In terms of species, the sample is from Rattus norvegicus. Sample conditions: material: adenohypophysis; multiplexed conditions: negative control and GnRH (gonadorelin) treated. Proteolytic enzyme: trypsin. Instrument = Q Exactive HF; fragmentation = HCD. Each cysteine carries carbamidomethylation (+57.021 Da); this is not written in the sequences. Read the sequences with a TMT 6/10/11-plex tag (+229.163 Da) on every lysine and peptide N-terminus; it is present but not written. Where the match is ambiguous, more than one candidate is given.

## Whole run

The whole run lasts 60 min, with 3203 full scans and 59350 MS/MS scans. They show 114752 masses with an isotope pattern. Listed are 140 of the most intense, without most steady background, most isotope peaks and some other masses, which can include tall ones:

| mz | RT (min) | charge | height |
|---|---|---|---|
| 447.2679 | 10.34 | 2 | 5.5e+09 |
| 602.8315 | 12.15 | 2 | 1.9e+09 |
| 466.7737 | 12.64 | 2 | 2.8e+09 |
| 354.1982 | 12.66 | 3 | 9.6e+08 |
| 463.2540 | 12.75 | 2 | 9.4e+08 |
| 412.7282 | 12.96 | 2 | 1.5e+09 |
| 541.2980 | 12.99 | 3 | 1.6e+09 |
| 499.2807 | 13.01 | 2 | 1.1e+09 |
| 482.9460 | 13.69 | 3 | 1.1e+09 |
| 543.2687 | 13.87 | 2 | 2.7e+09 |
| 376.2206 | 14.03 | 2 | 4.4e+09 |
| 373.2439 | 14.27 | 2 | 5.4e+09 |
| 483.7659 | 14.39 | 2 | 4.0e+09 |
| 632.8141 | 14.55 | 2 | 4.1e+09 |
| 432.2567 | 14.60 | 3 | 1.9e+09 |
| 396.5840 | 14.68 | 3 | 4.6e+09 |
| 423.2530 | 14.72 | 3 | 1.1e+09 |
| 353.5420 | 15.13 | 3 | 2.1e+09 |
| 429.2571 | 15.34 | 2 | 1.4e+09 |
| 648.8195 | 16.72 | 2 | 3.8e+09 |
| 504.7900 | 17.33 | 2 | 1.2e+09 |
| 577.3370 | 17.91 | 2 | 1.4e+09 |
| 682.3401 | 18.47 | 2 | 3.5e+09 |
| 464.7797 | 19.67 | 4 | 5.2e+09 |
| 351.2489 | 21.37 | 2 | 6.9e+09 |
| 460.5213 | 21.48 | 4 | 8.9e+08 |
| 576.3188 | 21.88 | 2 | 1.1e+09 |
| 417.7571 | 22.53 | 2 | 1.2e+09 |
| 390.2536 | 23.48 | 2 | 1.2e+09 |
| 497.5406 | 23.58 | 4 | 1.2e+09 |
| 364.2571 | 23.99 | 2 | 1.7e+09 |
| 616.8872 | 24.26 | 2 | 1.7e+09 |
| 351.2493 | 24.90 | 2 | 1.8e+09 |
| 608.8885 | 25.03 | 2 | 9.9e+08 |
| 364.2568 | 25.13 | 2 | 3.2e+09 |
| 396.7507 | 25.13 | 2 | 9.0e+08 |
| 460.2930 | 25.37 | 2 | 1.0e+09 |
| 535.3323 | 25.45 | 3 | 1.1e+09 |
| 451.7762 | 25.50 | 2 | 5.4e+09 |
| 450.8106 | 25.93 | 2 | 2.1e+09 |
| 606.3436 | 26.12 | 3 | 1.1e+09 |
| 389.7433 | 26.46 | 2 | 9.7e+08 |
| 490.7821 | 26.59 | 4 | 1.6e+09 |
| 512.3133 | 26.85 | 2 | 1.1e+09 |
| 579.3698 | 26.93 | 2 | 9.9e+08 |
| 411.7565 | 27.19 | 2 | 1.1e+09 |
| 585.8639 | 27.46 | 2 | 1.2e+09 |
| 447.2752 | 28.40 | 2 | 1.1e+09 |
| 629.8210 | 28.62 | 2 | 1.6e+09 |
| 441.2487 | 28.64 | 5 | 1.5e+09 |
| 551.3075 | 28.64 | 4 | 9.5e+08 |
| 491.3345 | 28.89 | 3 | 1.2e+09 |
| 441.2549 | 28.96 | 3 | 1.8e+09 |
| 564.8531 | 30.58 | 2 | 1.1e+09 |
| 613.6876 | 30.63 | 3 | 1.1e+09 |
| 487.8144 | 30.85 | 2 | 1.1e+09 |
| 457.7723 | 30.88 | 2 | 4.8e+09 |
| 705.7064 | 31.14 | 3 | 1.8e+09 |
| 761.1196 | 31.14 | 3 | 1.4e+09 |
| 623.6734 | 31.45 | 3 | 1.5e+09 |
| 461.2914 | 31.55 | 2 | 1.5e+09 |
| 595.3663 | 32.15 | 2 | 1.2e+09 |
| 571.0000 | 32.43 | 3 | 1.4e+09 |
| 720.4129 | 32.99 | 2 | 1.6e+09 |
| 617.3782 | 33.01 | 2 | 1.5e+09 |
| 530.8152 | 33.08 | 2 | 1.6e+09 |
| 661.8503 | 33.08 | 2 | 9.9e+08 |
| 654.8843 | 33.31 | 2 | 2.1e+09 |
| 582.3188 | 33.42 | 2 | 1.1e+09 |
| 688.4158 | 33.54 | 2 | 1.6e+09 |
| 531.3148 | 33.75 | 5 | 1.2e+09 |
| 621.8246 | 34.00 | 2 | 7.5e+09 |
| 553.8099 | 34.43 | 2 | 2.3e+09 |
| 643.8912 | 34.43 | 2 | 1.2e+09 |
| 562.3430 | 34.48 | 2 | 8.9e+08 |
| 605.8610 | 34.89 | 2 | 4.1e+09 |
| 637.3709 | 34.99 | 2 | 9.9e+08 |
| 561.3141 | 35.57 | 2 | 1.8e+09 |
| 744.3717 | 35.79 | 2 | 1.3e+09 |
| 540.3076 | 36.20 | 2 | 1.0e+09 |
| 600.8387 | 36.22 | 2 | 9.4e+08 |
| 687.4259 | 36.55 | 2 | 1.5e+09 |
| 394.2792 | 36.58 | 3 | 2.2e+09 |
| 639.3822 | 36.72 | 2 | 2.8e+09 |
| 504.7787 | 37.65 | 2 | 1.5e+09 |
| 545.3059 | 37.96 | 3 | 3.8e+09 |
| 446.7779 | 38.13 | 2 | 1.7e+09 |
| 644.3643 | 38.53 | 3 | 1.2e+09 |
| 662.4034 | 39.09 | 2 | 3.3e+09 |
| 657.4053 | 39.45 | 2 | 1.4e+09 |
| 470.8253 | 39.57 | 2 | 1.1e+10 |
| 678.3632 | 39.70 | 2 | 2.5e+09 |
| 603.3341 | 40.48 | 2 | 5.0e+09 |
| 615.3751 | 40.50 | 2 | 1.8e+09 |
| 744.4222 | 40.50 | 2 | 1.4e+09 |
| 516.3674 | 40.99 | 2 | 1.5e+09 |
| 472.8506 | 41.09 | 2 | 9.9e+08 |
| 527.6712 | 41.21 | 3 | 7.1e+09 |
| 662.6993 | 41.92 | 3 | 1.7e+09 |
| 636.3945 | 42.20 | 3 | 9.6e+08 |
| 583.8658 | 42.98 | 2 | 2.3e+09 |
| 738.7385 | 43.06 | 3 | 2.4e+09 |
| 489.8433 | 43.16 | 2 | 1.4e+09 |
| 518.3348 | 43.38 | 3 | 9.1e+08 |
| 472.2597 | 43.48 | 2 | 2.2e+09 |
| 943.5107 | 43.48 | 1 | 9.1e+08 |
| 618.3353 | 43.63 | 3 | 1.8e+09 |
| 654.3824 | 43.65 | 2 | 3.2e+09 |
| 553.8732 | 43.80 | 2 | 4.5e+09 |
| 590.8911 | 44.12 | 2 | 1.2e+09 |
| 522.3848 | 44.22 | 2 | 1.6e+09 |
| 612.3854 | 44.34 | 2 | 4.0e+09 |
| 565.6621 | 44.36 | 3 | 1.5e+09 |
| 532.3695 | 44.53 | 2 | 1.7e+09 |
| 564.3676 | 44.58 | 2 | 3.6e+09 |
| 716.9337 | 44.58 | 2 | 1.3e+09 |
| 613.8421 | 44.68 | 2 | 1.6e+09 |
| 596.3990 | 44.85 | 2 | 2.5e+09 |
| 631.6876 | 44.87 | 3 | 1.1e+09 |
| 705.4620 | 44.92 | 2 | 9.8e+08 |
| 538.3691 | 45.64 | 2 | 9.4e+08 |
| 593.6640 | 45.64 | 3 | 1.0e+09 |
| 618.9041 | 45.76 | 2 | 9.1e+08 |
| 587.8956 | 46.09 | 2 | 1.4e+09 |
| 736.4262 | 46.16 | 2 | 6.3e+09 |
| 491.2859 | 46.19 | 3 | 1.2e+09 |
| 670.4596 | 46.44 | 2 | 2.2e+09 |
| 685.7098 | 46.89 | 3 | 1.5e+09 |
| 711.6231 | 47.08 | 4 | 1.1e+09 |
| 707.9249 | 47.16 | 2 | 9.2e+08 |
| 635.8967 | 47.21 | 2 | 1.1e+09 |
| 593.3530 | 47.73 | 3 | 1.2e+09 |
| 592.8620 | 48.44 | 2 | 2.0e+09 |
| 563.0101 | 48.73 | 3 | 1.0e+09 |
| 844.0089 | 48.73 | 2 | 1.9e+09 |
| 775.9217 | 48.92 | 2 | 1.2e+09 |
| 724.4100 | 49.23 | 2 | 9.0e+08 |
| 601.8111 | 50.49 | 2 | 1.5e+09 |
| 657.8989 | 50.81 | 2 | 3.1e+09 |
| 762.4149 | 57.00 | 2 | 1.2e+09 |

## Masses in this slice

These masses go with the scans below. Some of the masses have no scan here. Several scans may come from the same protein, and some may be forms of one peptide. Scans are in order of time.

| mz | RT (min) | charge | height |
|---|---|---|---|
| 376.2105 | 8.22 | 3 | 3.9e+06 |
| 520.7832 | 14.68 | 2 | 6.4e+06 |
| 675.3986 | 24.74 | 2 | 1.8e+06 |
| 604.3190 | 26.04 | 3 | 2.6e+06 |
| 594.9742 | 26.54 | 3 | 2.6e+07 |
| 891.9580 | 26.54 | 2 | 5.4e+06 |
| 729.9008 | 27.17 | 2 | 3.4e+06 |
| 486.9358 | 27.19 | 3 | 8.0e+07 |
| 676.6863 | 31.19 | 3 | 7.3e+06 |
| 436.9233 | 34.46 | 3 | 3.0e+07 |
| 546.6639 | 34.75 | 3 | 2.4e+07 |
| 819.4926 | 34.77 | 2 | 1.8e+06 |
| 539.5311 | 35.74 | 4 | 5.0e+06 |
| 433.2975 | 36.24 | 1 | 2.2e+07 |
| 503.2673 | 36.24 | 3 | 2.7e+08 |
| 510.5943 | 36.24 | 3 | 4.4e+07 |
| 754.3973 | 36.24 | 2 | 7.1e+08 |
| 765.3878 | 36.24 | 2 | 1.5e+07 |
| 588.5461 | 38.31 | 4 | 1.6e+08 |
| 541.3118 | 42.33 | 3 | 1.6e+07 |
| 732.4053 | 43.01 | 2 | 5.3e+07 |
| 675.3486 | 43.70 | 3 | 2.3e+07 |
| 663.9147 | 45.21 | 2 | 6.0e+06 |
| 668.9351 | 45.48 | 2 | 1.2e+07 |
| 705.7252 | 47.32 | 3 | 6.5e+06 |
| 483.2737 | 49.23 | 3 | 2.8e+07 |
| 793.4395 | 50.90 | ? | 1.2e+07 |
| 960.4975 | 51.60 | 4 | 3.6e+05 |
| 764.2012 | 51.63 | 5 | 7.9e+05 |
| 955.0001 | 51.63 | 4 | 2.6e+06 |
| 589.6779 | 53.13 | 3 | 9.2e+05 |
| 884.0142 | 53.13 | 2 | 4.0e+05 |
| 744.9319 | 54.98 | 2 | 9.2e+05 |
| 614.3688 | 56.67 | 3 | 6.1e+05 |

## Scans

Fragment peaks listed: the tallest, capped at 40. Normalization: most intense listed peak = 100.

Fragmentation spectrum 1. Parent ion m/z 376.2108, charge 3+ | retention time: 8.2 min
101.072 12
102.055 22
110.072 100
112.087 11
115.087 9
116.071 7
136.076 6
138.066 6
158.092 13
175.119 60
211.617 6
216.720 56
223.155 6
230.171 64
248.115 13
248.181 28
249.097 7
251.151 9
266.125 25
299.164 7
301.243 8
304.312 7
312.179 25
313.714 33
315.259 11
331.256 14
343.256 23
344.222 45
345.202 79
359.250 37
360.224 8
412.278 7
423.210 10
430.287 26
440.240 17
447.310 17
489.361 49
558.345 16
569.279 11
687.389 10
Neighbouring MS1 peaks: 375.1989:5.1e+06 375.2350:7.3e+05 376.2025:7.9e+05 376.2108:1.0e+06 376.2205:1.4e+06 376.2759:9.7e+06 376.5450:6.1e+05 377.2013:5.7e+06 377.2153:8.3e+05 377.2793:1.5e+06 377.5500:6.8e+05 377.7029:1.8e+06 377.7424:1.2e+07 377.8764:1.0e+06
Call: LSQEQHR (0.99)
Protein: Trafficking protein particle complex subunit 8 (Trappc8, F1M9W9)
Interpreted peaks: Imm-H = 110.072, intact tag = 230.171, y1 = 175.119, b2 = 430.287, y2 = 312.179, b1 = 343.256, Imm-E = 102.055, y3 = 440.240, b3 = 558.345, y1-NH3 = 158.092, Imm-Q = 101.072, Imm-R-NH3 = 112.087, y4 = 569.279, a1 = 315.259, y3-NH3 = 423.210, b4 = 687.389, b2-H2O = 412.278

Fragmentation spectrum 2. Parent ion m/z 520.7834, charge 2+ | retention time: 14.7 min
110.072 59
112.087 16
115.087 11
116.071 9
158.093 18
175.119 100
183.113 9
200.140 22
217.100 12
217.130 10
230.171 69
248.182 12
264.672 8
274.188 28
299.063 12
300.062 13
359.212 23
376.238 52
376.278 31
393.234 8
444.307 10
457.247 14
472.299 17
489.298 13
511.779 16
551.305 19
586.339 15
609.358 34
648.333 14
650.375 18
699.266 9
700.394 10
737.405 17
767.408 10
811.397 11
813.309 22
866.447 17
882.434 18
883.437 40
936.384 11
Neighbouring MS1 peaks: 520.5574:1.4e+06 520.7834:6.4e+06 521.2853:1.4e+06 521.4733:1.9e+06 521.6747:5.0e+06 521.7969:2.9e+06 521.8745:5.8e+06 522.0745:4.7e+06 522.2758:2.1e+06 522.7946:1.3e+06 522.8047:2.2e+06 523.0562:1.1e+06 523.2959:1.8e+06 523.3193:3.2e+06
Call: YASVSER (0.95)
Protein: WASH complex subunit 5 (Washc5, A0A8I6AFP0)
Interpreted peaks: y1 = 175.119, intact tag = 230.171, b3 = 551.305, y1-NH3 = 158.093, b4 = 650.375, b6 = 866.447, b5 = 737.405, prec-H2O²⁺ = 511.779, Imm-R-NH3 = 112.087, y6 = 648.333, b1 = 393.234

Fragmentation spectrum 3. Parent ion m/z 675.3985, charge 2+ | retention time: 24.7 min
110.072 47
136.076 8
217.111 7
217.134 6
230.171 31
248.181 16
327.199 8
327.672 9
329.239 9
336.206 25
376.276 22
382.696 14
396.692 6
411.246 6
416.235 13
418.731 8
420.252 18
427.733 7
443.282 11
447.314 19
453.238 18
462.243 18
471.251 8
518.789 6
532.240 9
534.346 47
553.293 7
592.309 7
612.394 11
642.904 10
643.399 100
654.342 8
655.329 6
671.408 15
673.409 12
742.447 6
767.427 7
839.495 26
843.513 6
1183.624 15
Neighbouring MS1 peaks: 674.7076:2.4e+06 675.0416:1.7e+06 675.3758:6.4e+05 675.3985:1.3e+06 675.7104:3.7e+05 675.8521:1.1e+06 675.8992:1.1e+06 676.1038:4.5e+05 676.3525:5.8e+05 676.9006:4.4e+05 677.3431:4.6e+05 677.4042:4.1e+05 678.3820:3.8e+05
Call: VNPSM(ox)VTK (0.35)
Protein: WASH complex subunit 5 (Washc5, A0A8I6AFP0), if the peptide is right
Interpreted peaks: prec-CH4SO²⁺ = 643.399, intact tag = 230.171, y1 = 376.276, b2 = 443.282, b1 = 329.239, y6-CH4SO = 843.513
Further peaks fit a co-eluting peptide: ADHTLSSLEPAHSAK, charge 3, m/z 674.71; its peaks: b2 = 416.235, y2 = 447.314, y3 = 534.346, b3 = 553.293, b4 = 654.342, y4 = 671.408, b5 = 767.427, y6 = 839.495

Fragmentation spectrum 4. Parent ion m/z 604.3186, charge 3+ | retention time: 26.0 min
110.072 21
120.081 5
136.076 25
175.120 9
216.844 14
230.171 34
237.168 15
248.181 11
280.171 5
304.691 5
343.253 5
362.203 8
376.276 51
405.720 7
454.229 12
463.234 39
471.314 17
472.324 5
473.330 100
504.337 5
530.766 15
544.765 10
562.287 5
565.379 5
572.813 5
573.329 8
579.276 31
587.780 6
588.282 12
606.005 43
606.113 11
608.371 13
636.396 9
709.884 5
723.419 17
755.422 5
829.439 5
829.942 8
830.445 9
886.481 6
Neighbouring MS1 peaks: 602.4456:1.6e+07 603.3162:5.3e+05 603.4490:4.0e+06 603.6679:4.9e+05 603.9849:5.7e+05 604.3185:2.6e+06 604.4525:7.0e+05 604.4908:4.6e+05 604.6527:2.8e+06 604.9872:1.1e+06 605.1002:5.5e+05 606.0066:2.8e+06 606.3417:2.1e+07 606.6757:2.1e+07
Call: IQHN(deam)SDYSYPK (0.99)
Protein: Trafficking protein particle complex subunit 8 (Trappc8, F1M9W9)
Interpreted peaks: y2 = 473.330, y1 = 376.276, b6²⁺ = 463.234, intact tag = 230.171, b8-H2O²⁺ = 579.276, Imm-Y = 136.076, Imm-H = 110.072, y4 = 723.419, b2 = 471.314, y2²⁺ = 237.168, b3 = 608.371, b6-H2O²⁺ = 454.229, b8²⁺ = 588.282, b7²⁺ = 544.765, y3 = 636.396, b4²⁺ = 362.203, b5²⁺ = 405.720, y5 = 886.481, b3²⁺ = 304.691, b1 = 343.253

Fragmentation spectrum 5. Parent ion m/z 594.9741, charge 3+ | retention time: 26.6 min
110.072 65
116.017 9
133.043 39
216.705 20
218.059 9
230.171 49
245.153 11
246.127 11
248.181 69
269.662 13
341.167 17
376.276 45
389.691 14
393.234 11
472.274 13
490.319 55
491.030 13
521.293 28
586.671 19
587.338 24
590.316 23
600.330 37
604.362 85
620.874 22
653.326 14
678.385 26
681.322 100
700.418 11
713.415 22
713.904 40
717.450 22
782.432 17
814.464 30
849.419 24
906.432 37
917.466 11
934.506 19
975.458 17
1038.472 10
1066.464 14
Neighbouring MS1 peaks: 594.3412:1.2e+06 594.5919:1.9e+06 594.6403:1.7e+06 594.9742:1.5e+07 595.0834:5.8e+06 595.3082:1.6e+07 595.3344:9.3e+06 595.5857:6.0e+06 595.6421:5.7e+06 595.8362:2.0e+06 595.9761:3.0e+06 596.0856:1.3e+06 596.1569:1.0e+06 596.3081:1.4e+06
Call: YQCPAGCLNNK (0.99)
Protein: Cysteine-rich secretory protein LCCL domain containing 2 (Crispld2, A0A0G2JUW3)
Interpreted peaks: b3 = 681.322, y3 = 604.362, y2 = 490.319, intact tag = 230.171, y1 = 376.276, Imm-C(cam) = 133.043, b6 = 906.432, b2 = 521.293, y3-NH3 = 587.338, b5 = 849.419, y4 = 717.450, y6 = 934.506, b7 = 1066.464, a3 = 653.326, y6-NH3 = 917.466, y4-NH3 = 700.418, b1 = 393.234, a7 = 1038.472, GC internal = 218.059

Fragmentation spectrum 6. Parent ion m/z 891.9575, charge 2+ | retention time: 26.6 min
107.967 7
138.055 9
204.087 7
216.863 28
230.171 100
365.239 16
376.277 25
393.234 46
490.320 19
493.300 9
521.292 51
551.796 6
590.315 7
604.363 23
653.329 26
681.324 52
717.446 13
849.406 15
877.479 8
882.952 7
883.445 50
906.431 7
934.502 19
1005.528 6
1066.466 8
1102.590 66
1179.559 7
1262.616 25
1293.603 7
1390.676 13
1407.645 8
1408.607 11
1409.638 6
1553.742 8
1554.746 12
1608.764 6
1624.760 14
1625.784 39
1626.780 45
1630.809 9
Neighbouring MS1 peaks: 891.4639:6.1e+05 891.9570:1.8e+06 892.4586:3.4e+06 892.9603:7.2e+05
Same neutral mass as scan 5, in a different charge state and at about the same time. The peaks in common include that scan's b5, b6, b7, y1, y2, y3, y4 and y6.
Call: YQCPAGCLNNK (0.99)
Protein: Cysteine-rich secretory protein LCCL domain containing 2 (Crispld2, A0A0G2JUW3)
Interpreted peaks: intact tag = 230.171, y8 = 1102.590, b3 = 681.324, b2 = 521.292, prec-NH3²⁺ = 883.445, b1 = 393.234, a3 = 653.329, y1 = 376.277, y9 = 1262.616, y3 = 604.363, y6 = 934.502, y2 = 490.320, a1 = 365.239, b5 = 849.406, y4 = 717.446, y10 = 1390.676, a2 = 493.300, y5 = 877.479, b10 = 1407.645, b7 = 1066.466, b6 = 906.431, b8 = 1179.559, b9 = 1293.603, prec-H2O²⁺ = 882.952, y8²⁺ = 551.796, y7 = 1005.528

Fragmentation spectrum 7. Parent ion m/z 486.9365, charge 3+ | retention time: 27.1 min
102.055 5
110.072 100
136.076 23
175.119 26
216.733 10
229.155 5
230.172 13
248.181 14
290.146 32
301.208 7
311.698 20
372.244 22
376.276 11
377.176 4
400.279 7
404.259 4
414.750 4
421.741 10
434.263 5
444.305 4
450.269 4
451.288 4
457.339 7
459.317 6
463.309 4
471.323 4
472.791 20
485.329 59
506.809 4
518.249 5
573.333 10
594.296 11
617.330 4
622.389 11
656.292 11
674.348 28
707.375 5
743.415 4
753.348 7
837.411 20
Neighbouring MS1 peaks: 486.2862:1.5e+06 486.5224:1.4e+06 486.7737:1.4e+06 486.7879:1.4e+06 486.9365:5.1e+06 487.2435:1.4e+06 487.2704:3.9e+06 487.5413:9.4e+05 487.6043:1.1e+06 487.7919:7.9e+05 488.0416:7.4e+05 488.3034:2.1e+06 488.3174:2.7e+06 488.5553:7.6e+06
Call: AAIHYGVIDDR (0.99)
Protein: Cysteine-rich secretory protein LCCL domain containing 2 (Crispld2, A0A0G2JUW3)
Interpreted peaks: Imm-H = 110.072, b3 = 485.329, y2 = 290.146, y6 = 674.348, y1 = 175.119, Imm-Y = 136.076, b2 = 372.244, b4²⁺ = 311.698, y7 = 837.411, intact tag = 230.172, b4 = 622.389, b6²⁺ = 421.741, b1 = 301.208, a3 = 457.339, y5 = 617.330
Further peaks fit a co-eluting peptide: GFCLPPHCSR, charge 3, m/z 487.25; its peaks: b2 = 434.263, b3 = 594.296, y5 = 656.292, b4 = 707.375, y6 = 753.348

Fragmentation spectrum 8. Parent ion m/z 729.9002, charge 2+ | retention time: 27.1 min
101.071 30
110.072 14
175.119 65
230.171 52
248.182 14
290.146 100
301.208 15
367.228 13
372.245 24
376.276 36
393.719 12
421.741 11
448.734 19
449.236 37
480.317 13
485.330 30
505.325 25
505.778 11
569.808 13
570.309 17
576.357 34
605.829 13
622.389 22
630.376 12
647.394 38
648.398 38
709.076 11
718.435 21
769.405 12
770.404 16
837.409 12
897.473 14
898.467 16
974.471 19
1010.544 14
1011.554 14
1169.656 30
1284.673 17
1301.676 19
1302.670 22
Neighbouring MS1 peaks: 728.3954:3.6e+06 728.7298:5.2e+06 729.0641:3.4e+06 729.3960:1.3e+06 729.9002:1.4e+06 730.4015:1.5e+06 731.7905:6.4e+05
Same neutral mass as scan 7, at another charge and at about the same time. Shared peaks include scan 7's b1, b2, b3, b4, b6²⁺, y1, y2 and y7.
Call: AAIHYGVIDDR (0.99)
Protein: Cysteine-rich secretory protein LCCL domain containing 2 (Crispld2, A0A0G2JUW3)
Interpreted peaks: y2 = 290.146, y1 = 175.119, intact tag = 230.171, b3 = 485.330, b9 = 1169.656, b2 = 372.245, b4 = 622.389, y8 = 974.471, b10 = 1284.673, b1 = 301.208, Imm-H = 110.072, y7 = 837.409, b6²⁺ = 421.741

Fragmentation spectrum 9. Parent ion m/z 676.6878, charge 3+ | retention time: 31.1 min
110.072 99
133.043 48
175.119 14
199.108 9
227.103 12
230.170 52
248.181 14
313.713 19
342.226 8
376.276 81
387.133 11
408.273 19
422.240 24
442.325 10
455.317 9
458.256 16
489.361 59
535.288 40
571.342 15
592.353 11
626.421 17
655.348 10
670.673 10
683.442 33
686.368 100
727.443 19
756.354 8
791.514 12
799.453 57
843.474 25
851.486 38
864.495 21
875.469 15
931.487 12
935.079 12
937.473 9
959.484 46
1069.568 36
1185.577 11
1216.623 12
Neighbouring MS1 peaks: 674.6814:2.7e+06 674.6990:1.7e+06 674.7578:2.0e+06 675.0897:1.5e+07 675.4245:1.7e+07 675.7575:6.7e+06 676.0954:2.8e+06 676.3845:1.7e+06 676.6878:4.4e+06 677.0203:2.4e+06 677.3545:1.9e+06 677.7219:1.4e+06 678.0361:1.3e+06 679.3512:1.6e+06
Call: NNIDICPECGHLK (0.99)
Protein: Large ribosomal subunit protein bL32m (Mrpl32, D4AEG6)
Interpreted peaks: b4 = 686.368, Imm-H = 110.072, y1 = 376.276, y2 = 489.361, b5 = 799.453, intact tag = 230.170, Imm-C(cam) = 133.043, b6 = 959.484, y7²⁺ = 535.288, y7 = 1069.568, y4 = 683.442, y5 = 843.474, y5²⁺ = 422.240, y3²⁺ = 313.713, y3 = 626.421, b2 = 458.256, b3 = 571.342, PE internal = 227.103, a6 = 931.487, CPE internal = 387.133, b8 = 1185.577, PE-CO internal = 199.108, y4²⁺ = 342.226
Further peaks fit a co-eluting peptide: VLPGMHHPIQMKPADSEK, charge 4, m/z 676.38; its peaks: b2 = 442.325, y3 = 592.353, b5 = 727.443, b6 = 864.495, y6 = 875.469

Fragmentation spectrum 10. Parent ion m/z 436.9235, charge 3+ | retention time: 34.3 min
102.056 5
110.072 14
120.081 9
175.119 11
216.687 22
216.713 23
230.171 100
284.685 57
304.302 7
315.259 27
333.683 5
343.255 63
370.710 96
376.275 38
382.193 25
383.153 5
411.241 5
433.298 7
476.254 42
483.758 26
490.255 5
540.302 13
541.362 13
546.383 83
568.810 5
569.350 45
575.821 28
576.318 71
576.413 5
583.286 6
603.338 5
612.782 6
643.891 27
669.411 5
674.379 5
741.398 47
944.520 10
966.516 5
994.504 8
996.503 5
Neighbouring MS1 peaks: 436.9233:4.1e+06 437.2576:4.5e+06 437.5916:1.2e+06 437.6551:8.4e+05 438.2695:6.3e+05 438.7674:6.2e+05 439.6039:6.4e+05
Call: unidentified

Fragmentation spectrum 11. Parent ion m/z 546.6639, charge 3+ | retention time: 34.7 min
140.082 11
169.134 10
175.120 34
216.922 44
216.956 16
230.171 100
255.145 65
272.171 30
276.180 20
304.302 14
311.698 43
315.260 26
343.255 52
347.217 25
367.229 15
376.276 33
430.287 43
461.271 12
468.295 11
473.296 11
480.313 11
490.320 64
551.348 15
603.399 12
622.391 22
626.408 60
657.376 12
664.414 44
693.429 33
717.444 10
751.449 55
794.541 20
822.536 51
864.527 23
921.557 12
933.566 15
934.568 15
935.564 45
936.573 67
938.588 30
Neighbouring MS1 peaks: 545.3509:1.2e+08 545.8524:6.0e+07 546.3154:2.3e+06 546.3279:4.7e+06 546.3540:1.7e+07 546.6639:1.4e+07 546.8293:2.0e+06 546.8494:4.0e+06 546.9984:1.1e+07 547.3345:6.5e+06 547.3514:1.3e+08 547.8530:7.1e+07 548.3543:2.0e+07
Call: HLAAALDNLNK (0.99)
Protein: WASH complex subunit 5 (Washc5, A0A8I6AFP0)
Interpreted peaks: intact tag = 230.171, y2 = 490.320, b4²⁺ = 311.698, y1 = 376.276, b5 = 693.429, b5²⁺ = 347.217, b4 = 622.391, b3²⁺ = 276.180, b3 = 551.348, b1 = 367.229, b7²⁺ = 461.271, y3 = 603.399, y2-NH3 = 473.296, b2 = 480.313, y4 = 717.444
Further peaks fit a co-eluting peptide: LSPVPVPR, charge 2, m/z 547.35; its peaks: y1 = 175.120, y2 = 272.171, b2 = 430.287, y4 = 468.295, b4 = 626.408, y6 = 664.414, y7 = 751.449

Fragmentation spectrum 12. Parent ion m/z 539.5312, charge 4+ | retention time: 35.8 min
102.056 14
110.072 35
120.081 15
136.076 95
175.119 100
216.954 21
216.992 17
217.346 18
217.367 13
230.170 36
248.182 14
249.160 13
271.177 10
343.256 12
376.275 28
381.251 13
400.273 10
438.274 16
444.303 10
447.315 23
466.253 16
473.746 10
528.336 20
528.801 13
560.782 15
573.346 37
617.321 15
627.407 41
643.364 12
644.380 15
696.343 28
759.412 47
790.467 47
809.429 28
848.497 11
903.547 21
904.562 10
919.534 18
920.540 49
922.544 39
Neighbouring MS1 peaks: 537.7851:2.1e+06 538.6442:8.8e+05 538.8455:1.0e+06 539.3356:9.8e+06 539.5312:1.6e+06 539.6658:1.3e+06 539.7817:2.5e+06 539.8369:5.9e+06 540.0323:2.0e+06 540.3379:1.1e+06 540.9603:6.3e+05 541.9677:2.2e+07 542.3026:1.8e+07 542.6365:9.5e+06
Call: LTEADYLSSHLTEGPHR (0.99)
Protein: Tudor-interacting repair regulator protein (Nudt16l1, A0A8I6A320)
Interpreted peaks: y1 = 175.119, Imm-Y = 136.076, b5 = 759.412, b3 = 573.346, intact tag = 230.170, Imm-H = 110.072, y6 = 696.343, y7 = 809.429, y4 = 466.253, y10²⁺ = 560.782, b4 = 644.380, y11²⁺ = 617.321, Imm-E = 102.056, b1 = 343.256, b2 = 444.303, y8²⁺ = 473.746

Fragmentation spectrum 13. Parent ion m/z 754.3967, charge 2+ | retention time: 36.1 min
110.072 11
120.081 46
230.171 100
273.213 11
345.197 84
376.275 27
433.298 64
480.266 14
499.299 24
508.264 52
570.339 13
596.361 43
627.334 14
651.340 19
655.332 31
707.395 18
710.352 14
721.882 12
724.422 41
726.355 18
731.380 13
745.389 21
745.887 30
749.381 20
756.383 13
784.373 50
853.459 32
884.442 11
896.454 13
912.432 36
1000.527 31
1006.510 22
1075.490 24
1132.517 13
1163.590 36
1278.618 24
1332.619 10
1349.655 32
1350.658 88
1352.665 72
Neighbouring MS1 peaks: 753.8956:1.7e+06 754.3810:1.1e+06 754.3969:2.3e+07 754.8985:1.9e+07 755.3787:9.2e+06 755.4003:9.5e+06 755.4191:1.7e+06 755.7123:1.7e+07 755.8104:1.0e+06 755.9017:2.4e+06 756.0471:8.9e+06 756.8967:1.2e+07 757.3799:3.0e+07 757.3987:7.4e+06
Call: DYFEQYGK (0.99)
Protein: Heterogeneous nuclear ribonucleoprotein A1 (Hnrnpa1, P04256)
Interpreted peaks: intact tag = 230.171, b1 = 345.197, y2 = 433.298, b2 = 508.264, b4 = 784.373, Imm-F = 120.081, y3 = 596.361, y4 = 724.422, b5 = 912.432, y7 = 1163.590, y5 = 853.459, b3 = 655.332, y6 = 1000.527, prec-NH3²⁺ = 745.887, y1 = 376.275, b6 = 1075.490, prec-H2O²⁺ = 745.389, y4-NH3 = 707.395, a2 = 480.266, a3 = 627.334, a4 = 756.383, b7 = 1132.517, a5 = 884.442

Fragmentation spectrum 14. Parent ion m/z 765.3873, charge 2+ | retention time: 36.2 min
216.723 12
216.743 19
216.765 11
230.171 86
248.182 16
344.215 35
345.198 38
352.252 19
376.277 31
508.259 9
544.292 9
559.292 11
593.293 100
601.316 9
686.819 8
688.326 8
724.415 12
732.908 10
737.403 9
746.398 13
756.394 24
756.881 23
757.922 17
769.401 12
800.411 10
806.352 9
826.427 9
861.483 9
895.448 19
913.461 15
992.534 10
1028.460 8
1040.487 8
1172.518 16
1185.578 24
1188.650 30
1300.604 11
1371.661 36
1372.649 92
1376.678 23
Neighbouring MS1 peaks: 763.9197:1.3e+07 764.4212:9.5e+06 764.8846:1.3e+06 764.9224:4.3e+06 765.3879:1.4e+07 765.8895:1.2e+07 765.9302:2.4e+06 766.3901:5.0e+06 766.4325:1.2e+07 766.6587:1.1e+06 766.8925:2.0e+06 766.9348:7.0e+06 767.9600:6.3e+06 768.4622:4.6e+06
Relative to scan 13, this peptide measures about 21.98 Da heavier. Shared peaks include that scan's b1, b2, y1 and y4. Shifted by that mass: scan 13's b4 to 806.352, y7 to 1185.578.
Call: DYFEQYGK with a sodium ion in place of a proton (+21.982 Da) (unlocalised) (0.90)
Protein: Heterogeneous nuclear ribonucleoprotein A1 (Hnrnpa1, P04256)
Interpreted peaks: y7²⁺ = 593.293, intact tag = 230.171, b1 = 345.198, y1 = 376.277, y7 = 1185.578, prec-H2O²⁺ = 756.394, prec-NH3²⁺ = 756.881, y4 = 724.415, b4 = 806.352, b2 = 508.259

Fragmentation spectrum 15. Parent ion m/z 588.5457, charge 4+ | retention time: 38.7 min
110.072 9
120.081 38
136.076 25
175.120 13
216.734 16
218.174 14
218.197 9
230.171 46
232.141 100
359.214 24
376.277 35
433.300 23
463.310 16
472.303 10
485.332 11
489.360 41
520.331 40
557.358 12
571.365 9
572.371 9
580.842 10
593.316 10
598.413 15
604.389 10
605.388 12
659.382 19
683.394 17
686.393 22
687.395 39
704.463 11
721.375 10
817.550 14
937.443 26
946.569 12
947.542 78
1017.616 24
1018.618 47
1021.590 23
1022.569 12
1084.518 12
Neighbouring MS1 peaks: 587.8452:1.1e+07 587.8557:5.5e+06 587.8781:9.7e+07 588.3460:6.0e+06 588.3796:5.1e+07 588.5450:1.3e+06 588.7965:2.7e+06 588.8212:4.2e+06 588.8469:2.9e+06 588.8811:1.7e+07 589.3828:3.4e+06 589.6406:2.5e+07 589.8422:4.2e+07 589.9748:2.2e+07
Call: none found

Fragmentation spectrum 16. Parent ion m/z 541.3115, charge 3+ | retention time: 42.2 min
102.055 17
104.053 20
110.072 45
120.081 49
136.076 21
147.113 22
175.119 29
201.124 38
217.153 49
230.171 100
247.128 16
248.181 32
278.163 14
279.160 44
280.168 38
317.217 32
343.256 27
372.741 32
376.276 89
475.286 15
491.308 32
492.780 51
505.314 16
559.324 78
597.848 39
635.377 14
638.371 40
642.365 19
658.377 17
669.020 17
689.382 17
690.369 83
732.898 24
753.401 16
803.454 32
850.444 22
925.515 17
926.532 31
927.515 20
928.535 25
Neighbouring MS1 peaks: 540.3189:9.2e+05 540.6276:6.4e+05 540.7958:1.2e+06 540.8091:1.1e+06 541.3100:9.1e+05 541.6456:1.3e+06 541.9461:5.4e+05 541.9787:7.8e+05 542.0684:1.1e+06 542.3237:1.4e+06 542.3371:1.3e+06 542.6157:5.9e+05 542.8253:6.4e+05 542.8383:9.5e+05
Call: RLCLPDFDK (0.98)
Protein: Branched-chain-amino-acid aminotransferase, mitochondrial (Bcat2, O35854)
Interpreted peaks: intact tag = 230.171, y1 = 376.276, b6²⁺ = 492.780, Imm-F = 120.081, y3 = 638.371, y2 = 491.308, y5 = 850.444, b3-NH3 = 642.365, y4 = 753.401

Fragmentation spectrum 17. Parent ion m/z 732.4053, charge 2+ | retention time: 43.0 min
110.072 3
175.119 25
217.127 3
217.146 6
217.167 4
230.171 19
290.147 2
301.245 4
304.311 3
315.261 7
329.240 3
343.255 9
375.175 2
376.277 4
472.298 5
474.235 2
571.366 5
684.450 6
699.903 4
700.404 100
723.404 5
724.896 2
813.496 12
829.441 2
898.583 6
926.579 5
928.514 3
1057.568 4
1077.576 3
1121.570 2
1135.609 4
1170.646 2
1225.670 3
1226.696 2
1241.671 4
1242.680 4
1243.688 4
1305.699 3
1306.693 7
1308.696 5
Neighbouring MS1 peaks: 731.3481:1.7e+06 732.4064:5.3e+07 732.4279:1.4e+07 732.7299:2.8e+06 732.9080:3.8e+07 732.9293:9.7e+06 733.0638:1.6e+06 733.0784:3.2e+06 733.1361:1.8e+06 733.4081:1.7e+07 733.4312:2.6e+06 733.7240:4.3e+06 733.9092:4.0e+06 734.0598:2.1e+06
Call: IEVIEIM(ox)TDR (0.99)
Protein: Heterogeneous nuclear ribonucleoprotein A1 (Hnrnpa1, P04256)
Interpreted peaks: prec-CH4SO²⁺ = 700.404, y1 = 175.119, intact tag = 230.171, b5 = 813.496, b1 = 343.255, a1 = 315.261, a6 = 898.583, b4 = 684.450, prec-H2O²⁺ = 723.404, b2 = 472.298, b3 = 571.366, b6 = 926.579, y8-CH4SO = 928.514, y2 = 290.147, y7-CH4SO = 829.441, y4-CH4SO = 474.235

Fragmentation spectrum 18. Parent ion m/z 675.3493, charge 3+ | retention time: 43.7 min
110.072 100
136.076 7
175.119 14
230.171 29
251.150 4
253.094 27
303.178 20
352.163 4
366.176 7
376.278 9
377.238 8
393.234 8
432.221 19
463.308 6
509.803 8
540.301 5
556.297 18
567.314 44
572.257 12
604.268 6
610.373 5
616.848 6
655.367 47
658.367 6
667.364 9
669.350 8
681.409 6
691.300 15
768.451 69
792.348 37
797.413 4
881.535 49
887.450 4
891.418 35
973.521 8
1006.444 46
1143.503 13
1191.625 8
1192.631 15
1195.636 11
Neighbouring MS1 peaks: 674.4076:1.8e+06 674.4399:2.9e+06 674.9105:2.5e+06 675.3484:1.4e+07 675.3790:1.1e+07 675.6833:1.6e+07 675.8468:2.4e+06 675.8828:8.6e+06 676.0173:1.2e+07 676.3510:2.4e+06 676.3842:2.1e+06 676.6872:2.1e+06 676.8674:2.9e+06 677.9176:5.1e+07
Call: YYVLLHDVTSGDEQR (0.99)
Protein: Trafficking protein particle complex subunit 8 (Trappc8, F1M9W9)
Interpreted peaks: Imm-H = 110.072, b4 = 768.451, b5 = 881.535, b3 = 655.367, y9 = 1006.444, b7²⁺ = 567.314, y7 = 792.348, y8 = 891.418, intact tag = 230.171, HD internal = 253.094, y2 = 303.178, y3 = 432.221, b2 = 556.297, y6 = 691.300, y1 = 175.119, y10 = 1143.503, y10²⁺ = 572.257, prec-H2O³⁺ = 669.350, b1 = 393.234, b6²⁺ = 509.803, LHD internal = 366.176, Imm-Y = 136.076, y5 = 604.268, b8²⁺ = 616.848, b9-H2O²⁺ = 658.367, LH internal = 251.150, HDV internal = 352.163

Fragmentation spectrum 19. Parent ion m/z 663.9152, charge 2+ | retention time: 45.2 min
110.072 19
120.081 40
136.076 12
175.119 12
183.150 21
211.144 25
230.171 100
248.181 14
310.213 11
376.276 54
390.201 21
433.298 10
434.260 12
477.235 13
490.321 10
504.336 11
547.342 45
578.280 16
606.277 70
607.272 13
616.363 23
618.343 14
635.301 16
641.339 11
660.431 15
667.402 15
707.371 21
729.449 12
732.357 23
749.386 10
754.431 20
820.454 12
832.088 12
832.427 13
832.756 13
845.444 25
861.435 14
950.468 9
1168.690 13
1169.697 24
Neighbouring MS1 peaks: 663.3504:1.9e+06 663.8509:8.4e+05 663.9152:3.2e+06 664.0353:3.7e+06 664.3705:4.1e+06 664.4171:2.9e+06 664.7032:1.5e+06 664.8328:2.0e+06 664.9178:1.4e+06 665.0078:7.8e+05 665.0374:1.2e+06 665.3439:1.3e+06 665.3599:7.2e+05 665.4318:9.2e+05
Call: GFLLYQK (0.98)
Protein: Abhydrolase domain containing 15 (Abhd15, A0ABK0LZK2)
Interpreted peaks: intact tag = 230.171, y1 = 376.276, b3 = 547.342, Imm-F = 120.081, b4 = 660.431, y3 = 667.402, b2 = 434.260, Imm-Y = 136.076, y2 = 504.336

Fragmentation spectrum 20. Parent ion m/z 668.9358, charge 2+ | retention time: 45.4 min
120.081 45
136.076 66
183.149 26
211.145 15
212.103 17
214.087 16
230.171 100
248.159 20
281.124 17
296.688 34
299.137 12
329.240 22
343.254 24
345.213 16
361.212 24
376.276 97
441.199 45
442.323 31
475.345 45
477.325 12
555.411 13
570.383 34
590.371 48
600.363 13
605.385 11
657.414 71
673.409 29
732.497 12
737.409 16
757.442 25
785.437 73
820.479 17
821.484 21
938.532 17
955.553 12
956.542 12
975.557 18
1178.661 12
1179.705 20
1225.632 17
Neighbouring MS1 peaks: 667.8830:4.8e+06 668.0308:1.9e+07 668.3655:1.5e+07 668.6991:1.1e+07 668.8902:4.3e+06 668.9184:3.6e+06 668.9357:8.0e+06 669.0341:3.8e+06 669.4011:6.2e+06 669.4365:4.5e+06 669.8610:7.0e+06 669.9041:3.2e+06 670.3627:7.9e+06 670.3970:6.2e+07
Call: VYLAAITK (0.95)
Protein: WASH complex subunit 5 (Washc5, A0A8I6AFP0)
Interpreted peaks: intact tag = 230.171, y1 = 376.276, Imm-Y = 136.076, b1 = 329.240, y2 = 477.325, b3 = 605.385

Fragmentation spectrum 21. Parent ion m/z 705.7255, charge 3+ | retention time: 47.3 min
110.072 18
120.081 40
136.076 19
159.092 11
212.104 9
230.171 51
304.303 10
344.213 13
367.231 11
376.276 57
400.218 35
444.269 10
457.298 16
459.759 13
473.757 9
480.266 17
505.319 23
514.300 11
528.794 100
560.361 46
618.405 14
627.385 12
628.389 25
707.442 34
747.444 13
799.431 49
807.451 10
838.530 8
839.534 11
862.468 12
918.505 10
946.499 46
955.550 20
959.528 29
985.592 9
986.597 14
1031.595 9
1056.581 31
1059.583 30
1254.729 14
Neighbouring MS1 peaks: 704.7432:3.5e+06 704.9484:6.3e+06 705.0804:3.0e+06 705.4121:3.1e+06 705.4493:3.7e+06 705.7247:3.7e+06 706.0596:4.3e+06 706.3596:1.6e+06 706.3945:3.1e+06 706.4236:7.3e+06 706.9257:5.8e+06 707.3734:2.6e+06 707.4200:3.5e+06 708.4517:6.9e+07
Call: HFIGDFLPPDELEK (0.99)
Protein: SURP and G-patch domain-containing protein 1 (Sugp1, Q68FU8)
Interpreted peaks: y7²⁺ = 528.794, y1 = 376.276, intact tag = 230.171, b5 = 799.431, b6 = 946.499, Imm-F = 120.081, b5²⁺ = 400.218, y7 = 1056.581, b7 = 1059.583, y6 = 959.528, y2 = 505.319, Imm-H = 110.072, y6²⁺ = 480.266, y3 = 618.405, y4 = 747.444, y5 = 862.468, b3 = 627.385, b2 = 514.300, b1 = 367.231, a6 = 918.505, a7 = 1031.595, b6²⁺ = 473.757
Further peaks fit a co-eluting peptide: TTPVPLFPNENLPSK, charge 3, m/z 704.75; its peaks: y3 = 560.361, b4 = 628.389, b6 = 838.530, b7 = 985.592

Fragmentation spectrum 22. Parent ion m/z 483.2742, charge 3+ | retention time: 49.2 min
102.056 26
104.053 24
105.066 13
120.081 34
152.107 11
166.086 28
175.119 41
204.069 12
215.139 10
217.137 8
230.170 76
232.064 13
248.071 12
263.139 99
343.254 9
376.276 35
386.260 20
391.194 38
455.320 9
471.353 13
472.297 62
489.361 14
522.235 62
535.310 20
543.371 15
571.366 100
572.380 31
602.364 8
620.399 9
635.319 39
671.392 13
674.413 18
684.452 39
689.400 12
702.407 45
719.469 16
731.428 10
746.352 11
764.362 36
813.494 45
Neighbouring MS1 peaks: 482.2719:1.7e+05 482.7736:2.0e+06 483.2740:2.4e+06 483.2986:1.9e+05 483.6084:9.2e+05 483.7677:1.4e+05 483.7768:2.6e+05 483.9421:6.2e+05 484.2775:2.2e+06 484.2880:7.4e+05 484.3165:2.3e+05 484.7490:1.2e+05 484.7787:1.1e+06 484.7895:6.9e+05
Relative to scan 17, the neutral mass is about 16.00 Da lighter. Shared peaks include that scan's b1, b2, b3, b4, b5 and y1.
Call: IEVIEIMTDR (0.99)
Protein: Heterogeneous nuclear ribonucleoprotein A1 (Hnrnpa1, P04256)
Interpreted peaks: b3 = 571.366, intact tag = 230.170, y4 = 522.235, b2 = 472.297, b5 = 813.494, y1 = 175.119, y5 = 635.319, b4 = 684.452, y3 = 391.194, y6 = 764.362, Imm-E = 102.056, Imm-M = 104.053, a3 = 543.371, y6-H2O = 746.352, b1 = 343.254

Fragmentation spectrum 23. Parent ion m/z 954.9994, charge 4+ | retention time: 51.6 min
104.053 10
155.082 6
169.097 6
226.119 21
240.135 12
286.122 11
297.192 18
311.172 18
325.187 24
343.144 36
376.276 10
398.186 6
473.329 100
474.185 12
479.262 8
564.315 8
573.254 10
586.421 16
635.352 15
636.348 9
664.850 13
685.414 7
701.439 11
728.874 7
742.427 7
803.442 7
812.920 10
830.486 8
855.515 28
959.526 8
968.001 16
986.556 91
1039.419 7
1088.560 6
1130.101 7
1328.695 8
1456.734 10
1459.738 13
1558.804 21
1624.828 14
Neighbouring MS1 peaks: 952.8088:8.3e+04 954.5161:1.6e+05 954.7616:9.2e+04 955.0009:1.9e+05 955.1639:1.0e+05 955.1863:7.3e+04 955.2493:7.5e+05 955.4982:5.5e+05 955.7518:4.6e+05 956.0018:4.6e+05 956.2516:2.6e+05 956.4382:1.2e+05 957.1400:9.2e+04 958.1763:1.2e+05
Call: IQDVGLMPMGGMVPGAVPAAAPAPEAAEEEDLPK (0.99)
Protein: Large ribosomal subunit protein bL12m (Mrpl12, D3ZXF9)
Interpreted peaks: y2 = 473.329, b7 = 986.556, PMGG internal = 343.144, b6 = 855.515, VPGA internal = 325.187, PGA internal = 226.119, b13 = 1558.804, PAAA internal = 311.172, y17²⁺ = 968.001, y13 = 1624.828, b12 = 1459.738, PAA internal = 240.135, PMGGM internal = 474.185, y4 = 701.439, PMG internal = 286.122, y13²⁺ = 812.920, y1 = 376.276, PMGGMV internal = 573.254, y11 = 1456.734, Imm-M = 104.053, PAAAPA internal = 479.262, y6 = 959.526, b11 = 1328.695, y5 = 830.486, y21²⁺ = 1130.101, y11²⁺ = 728.874, b5 = 742.427, b4 = 685.414, PA internal = 169.097, PG internal = 155.082, y7 = 1088.560

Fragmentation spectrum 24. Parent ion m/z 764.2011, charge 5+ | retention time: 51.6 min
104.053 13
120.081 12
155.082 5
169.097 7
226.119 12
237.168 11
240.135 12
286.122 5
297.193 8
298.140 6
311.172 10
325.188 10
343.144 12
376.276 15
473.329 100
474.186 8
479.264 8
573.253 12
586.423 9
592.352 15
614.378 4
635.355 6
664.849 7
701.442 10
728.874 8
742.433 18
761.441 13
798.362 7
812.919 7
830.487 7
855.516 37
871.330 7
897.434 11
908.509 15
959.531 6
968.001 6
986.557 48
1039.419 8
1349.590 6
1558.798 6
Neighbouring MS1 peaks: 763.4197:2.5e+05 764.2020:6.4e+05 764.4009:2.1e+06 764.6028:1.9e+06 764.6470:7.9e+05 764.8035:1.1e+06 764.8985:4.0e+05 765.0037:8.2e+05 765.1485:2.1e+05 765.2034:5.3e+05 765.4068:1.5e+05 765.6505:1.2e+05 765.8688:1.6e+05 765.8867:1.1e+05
The same neutral mass as scan 23, at another charge and at about the same time. Shared peaks include that scan's y1, y2, y4, y5, y6, y11²⁺, y13²⁺ and y17²⁺.
Call: IQDVGLMPMGGMVPGAVPAAAPAPEAAEEEDLPK (0.90)
Protein: Large ribosomal subunit protein bL12m (Mrpl12, D3ZXF9)
Interpreted peaks: y2 = 473.329, b7 = 986.557, b6 = 855.516, b5 = 742.433, y1 = 376.276, Imm-M = 104.053, PGA internal = 226.119, PAA internal = 240.135, PMGG internal = 343.144, PMGGMV internal = 573.253, y2²⁺ = 237.168, y4 = 701.442, PAAA internal = 311.172, VPGA internal = 325.188, PAAAPA internal = 479.264, PMGGM internal = 474.186, y11²⁺ = 728.874, PA internal = 169.097, y13²⁺ = 812.919, y5 = 830.487, APE internal = 298.140, y6 = 959.531, b13 = 1558.798, y17²⁺ = 968.001, PMG internal = 286.122, PG internal = 155.082

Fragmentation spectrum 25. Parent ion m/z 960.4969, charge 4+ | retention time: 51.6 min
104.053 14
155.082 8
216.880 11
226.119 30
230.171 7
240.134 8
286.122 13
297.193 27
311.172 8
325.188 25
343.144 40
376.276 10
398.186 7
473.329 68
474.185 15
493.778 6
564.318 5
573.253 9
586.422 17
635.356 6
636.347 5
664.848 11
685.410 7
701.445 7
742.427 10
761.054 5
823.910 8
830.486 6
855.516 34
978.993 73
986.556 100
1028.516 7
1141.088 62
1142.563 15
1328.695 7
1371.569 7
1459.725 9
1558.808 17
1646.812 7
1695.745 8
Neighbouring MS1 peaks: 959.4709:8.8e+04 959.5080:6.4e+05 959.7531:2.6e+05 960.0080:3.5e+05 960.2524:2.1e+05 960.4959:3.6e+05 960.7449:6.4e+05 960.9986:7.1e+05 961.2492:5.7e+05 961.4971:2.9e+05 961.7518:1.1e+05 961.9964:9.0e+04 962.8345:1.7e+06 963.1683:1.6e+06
Call: IQDVGLMPMGGMVPGAVPAAAPAPEAAEEEDLPK plus a sodium ion in place of a proton (+21.982 Da), site not determined (0.40)
Protein: Large ribosomal subunit protein bL12m (Mrpl12, D3ZXF9), if the peptide is right
Interpreted peaks: b7 = 986.556, y17²⁺ = 978.993, y2 = 473.329, y21²⁺ = 1141.088, PMGG internal = 343.144, b6 = 855.516, PGA internal = 226.119, VPGA internal = 325.188, b13 = 1558.808, PMGGM internal = 474.185, Imm-M = 104.053, PMG internal = 286.122, b5 = 742.427, y1 = 376.276, PMGGMV internal = 573.253, b12 = 1459.725, PAAA internal = 311.172, PAA internal = 240.134, y13²⁺ = 823.910, PG internal = 155.082, y4 = 701.445, b4 = 685.410, y18²⁺ = 1028.516, b11 = 1328.695, intact tag = 230.171, y13 = 1646.812, y5 = 830.486

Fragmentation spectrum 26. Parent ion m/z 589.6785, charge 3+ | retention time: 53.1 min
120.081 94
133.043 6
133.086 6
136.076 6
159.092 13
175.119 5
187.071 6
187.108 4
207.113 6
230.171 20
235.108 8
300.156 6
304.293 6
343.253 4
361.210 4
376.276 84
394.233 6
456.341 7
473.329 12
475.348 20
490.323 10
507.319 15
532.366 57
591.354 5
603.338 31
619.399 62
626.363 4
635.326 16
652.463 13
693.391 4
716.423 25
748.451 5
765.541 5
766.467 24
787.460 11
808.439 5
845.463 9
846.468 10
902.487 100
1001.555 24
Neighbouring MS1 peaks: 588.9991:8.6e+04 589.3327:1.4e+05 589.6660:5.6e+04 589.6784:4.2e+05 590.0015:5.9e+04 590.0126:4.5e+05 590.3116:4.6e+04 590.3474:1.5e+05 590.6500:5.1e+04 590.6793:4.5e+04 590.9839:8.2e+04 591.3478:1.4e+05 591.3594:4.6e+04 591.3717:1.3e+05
Call: MIELADVFSGVK (0.99)
Protein: WASH complex subunit 5 (Washc5, A0A8I6AFP0)
Interpreted peaks: b6 = 902.487, Imm-F = 120.081, y1 = 376.276, y4 = 619.399, y3 = 532.366, b3 = 603.338, b4 = 716.423, y5 = 766.467, b7 = 1001.555, intact tag = 230.171, y2 = 475.348, b5 = 787.460, FS internal = 235.108, AD internal = 187.071, LAD internal = 300.156, FS-CO internal = 207.113, y5-H2O = 748.451, b1 = 361.210

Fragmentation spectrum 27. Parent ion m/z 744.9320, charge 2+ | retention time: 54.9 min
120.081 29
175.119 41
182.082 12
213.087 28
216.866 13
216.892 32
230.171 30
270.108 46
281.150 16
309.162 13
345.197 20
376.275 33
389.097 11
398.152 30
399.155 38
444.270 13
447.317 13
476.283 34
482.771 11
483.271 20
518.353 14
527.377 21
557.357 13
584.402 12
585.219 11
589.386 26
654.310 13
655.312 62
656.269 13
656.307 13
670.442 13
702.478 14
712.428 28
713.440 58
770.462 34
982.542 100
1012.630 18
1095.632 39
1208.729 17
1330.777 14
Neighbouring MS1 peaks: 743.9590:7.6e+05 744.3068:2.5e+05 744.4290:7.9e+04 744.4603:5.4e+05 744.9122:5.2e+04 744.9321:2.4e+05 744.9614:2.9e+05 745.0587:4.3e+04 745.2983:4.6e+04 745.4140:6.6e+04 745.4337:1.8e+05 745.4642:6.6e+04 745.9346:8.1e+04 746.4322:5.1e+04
Call: LLAGEGPDLLVY (0.99)
Protein: tRNA (34-2'-O)-methyltransferase regulator WDR6 (Wdr6, Q5XFW6)
Interpreted peaks: b8 = 982.542, b5 = 713.440, GPD internal = 270.108, b9 = 1095.632, EGPD internal = 399.155, b6 = 770.462, intact tag = 230.171, b3 = 527.377, y2 = 281.150, b4 = 584.402, y1 = 182.082

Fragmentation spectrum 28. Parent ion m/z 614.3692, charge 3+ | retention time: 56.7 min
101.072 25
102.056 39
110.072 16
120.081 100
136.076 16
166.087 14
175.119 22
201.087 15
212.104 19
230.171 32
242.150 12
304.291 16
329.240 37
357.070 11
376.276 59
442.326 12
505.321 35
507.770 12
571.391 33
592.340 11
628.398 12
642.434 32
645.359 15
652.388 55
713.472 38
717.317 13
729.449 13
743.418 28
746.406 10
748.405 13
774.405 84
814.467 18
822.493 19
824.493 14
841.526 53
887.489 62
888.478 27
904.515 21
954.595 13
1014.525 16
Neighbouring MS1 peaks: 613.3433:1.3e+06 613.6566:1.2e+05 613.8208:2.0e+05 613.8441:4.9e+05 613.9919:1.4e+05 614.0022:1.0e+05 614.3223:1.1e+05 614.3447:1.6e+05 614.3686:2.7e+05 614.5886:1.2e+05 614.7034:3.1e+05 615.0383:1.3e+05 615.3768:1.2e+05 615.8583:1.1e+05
Call: VVGCELIQAAGILLR (0.99)
Protein: Cyclin-L2 (Ccnl2, Q5I0H5)
Interpreted peaks: b5 = 774.405, b6 = 887.489, y8 = 841.526, Imm-E = 102.056, y7 = 713.472, b1 = 329.240, y5 = 571.391, intact tag = 230.171, y6 = 642.434, Imm-Q = 101.072, y1 = 175.119, b4 = 645.359, y8-NH3 = 824.493, AGI internal = 242.150, a5 = 746.406

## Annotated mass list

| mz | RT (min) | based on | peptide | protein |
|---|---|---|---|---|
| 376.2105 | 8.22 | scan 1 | LSQEQHR | Trappc8 |
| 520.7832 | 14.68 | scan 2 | YASVSER | Washc5 |
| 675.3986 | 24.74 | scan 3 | VNPSM(ox)VTK (only a guess) | Washc5, if the peptide is right |
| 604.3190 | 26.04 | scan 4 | IQHN(deam)SDYSYPK | Trappc8 |
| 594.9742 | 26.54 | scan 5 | YQCPAGCLNNK | Crispld2 |
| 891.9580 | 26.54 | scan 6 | YQCPAGCLNNK | Crispld2 |
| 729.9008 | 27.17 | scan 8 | AAIHYGVIDDR | Crispld2 |
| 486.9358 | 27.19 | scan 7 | AAIHYGVIDDR | Crispld2 |
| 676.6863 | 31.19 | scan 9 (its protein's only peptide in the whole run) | NNIDICPECGHLK | Mrpl32 (rests on one peptide) |
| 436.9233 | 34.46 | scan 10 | not assigned | - |
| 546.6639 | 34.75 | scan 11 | HLAAALDNLNK | Washc5 |
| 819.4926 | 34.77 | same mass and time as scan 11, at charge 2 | HLAAALDNLNK | Washc5 |
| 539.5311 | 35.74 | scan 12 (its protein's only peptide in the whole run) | LTEADYLSSHLTEGPHR | Nudt16l1 (rests on one peptide) |
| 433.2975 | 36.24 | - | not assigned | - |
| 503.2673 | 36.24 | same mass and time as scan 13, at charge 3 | DYFEQYGK | Hnrnpa1 |
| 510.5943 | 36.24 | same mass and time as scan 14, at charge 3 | DYFEQYGK and a sodium ion in place of a proton (+21.982 Da), position not fixed by the fragments | Hnrnpa1 |
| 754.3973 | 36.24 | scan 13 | DYFEQYGK | Hnrnpa1 |
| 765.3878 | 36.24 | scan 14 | DYFEQYGK plus a sodium ion in place of a proton (+21.982 Da), site not determined | Hnrnpa1 |
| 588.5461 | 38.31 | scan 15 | not assigned | - |
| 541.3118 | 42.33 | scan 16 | RLCLPDFDK | Bcat2 |
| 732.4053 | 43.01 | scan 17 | IEVIEIM(ox)TDR | Hnrnpa1 |
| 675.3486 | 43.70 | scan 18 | YYVLLHDVTSGDEQR | Trappc8 |
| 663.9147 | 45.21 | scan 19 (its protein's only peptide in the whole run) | GFLLYQK | Abhd15 (rests on one peptide) |
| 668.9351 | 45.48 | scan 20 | VYLAAITK | Washc5 |
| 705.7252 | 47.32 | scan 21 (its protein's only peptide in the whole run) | HFIGDFLPPDELEK | Sugp1 (rests on one peptide) |
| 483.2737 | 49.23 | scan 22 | IEVIEIMTDR | Hnrnpa1 |
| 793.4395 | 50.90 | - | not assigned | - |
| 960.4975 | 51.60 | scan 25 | IQDVGLMPMGGMVPGAVPAAAPAPEAAEEEDLPK, carrying a sodium ion in place of a proton (+21.982 Da) at an undetermined site (only a guess) | Mrpl12, if the peptide is right |
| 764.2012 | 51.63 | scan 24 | IQDVGLMPMGGMVPGAVPAAAPAPEAAEEEDLPK | Mrpl12 |
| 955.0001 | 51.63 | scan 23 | IQDVGLMPMGGMVPGAVPAAAPAPEAAEEEDLPK | Mrpl12 |
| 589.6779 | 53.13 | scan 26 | MIELADVFSGVK | Washc5 |
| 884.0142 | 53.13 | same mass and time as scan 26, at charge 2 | MIELADVFSGVK | Washc5 |
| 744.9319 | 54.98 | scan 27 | LLAGEGPDLLVY | Wdr6 |
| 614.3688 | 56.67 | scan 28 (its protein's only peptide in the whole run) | VVGCELIQAAGILLR | Ccnl2 (rests on one peptide) |

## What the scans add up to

- Scans 1, 4 and 18: 3 peptides of Trafficking protein particle complex subunit 8 (Trappc8, F1M9W9). These scans cover residues 166-183 and 192-206 of its 1440 residues.
- Scans 2, 11, 20 and 26: 4 peptides of WASH complex subunit 5 (Washc5, A0A8I6AFP0). These scans cover residues 330-336, 450-461, 929-936 and 975-985 of its 1161 residues. Scan 3 may belong here too.
- Scans 5, 6, 7 and 8: 2 peptides of Cysteine-rich secretory protein LCCL domain containing 2 (Crispld2, A0A0G2JUW3). These scans cover residues 383-393 and 411-421 of its 574 residues.
- Scans 13, 14, 17 and 22: 2 peptides of Heterogeneous nuclear ribonucleoprotein A1 (Hnrnpa1, P04256). These scans cover residues 123-140 of its 320 residues.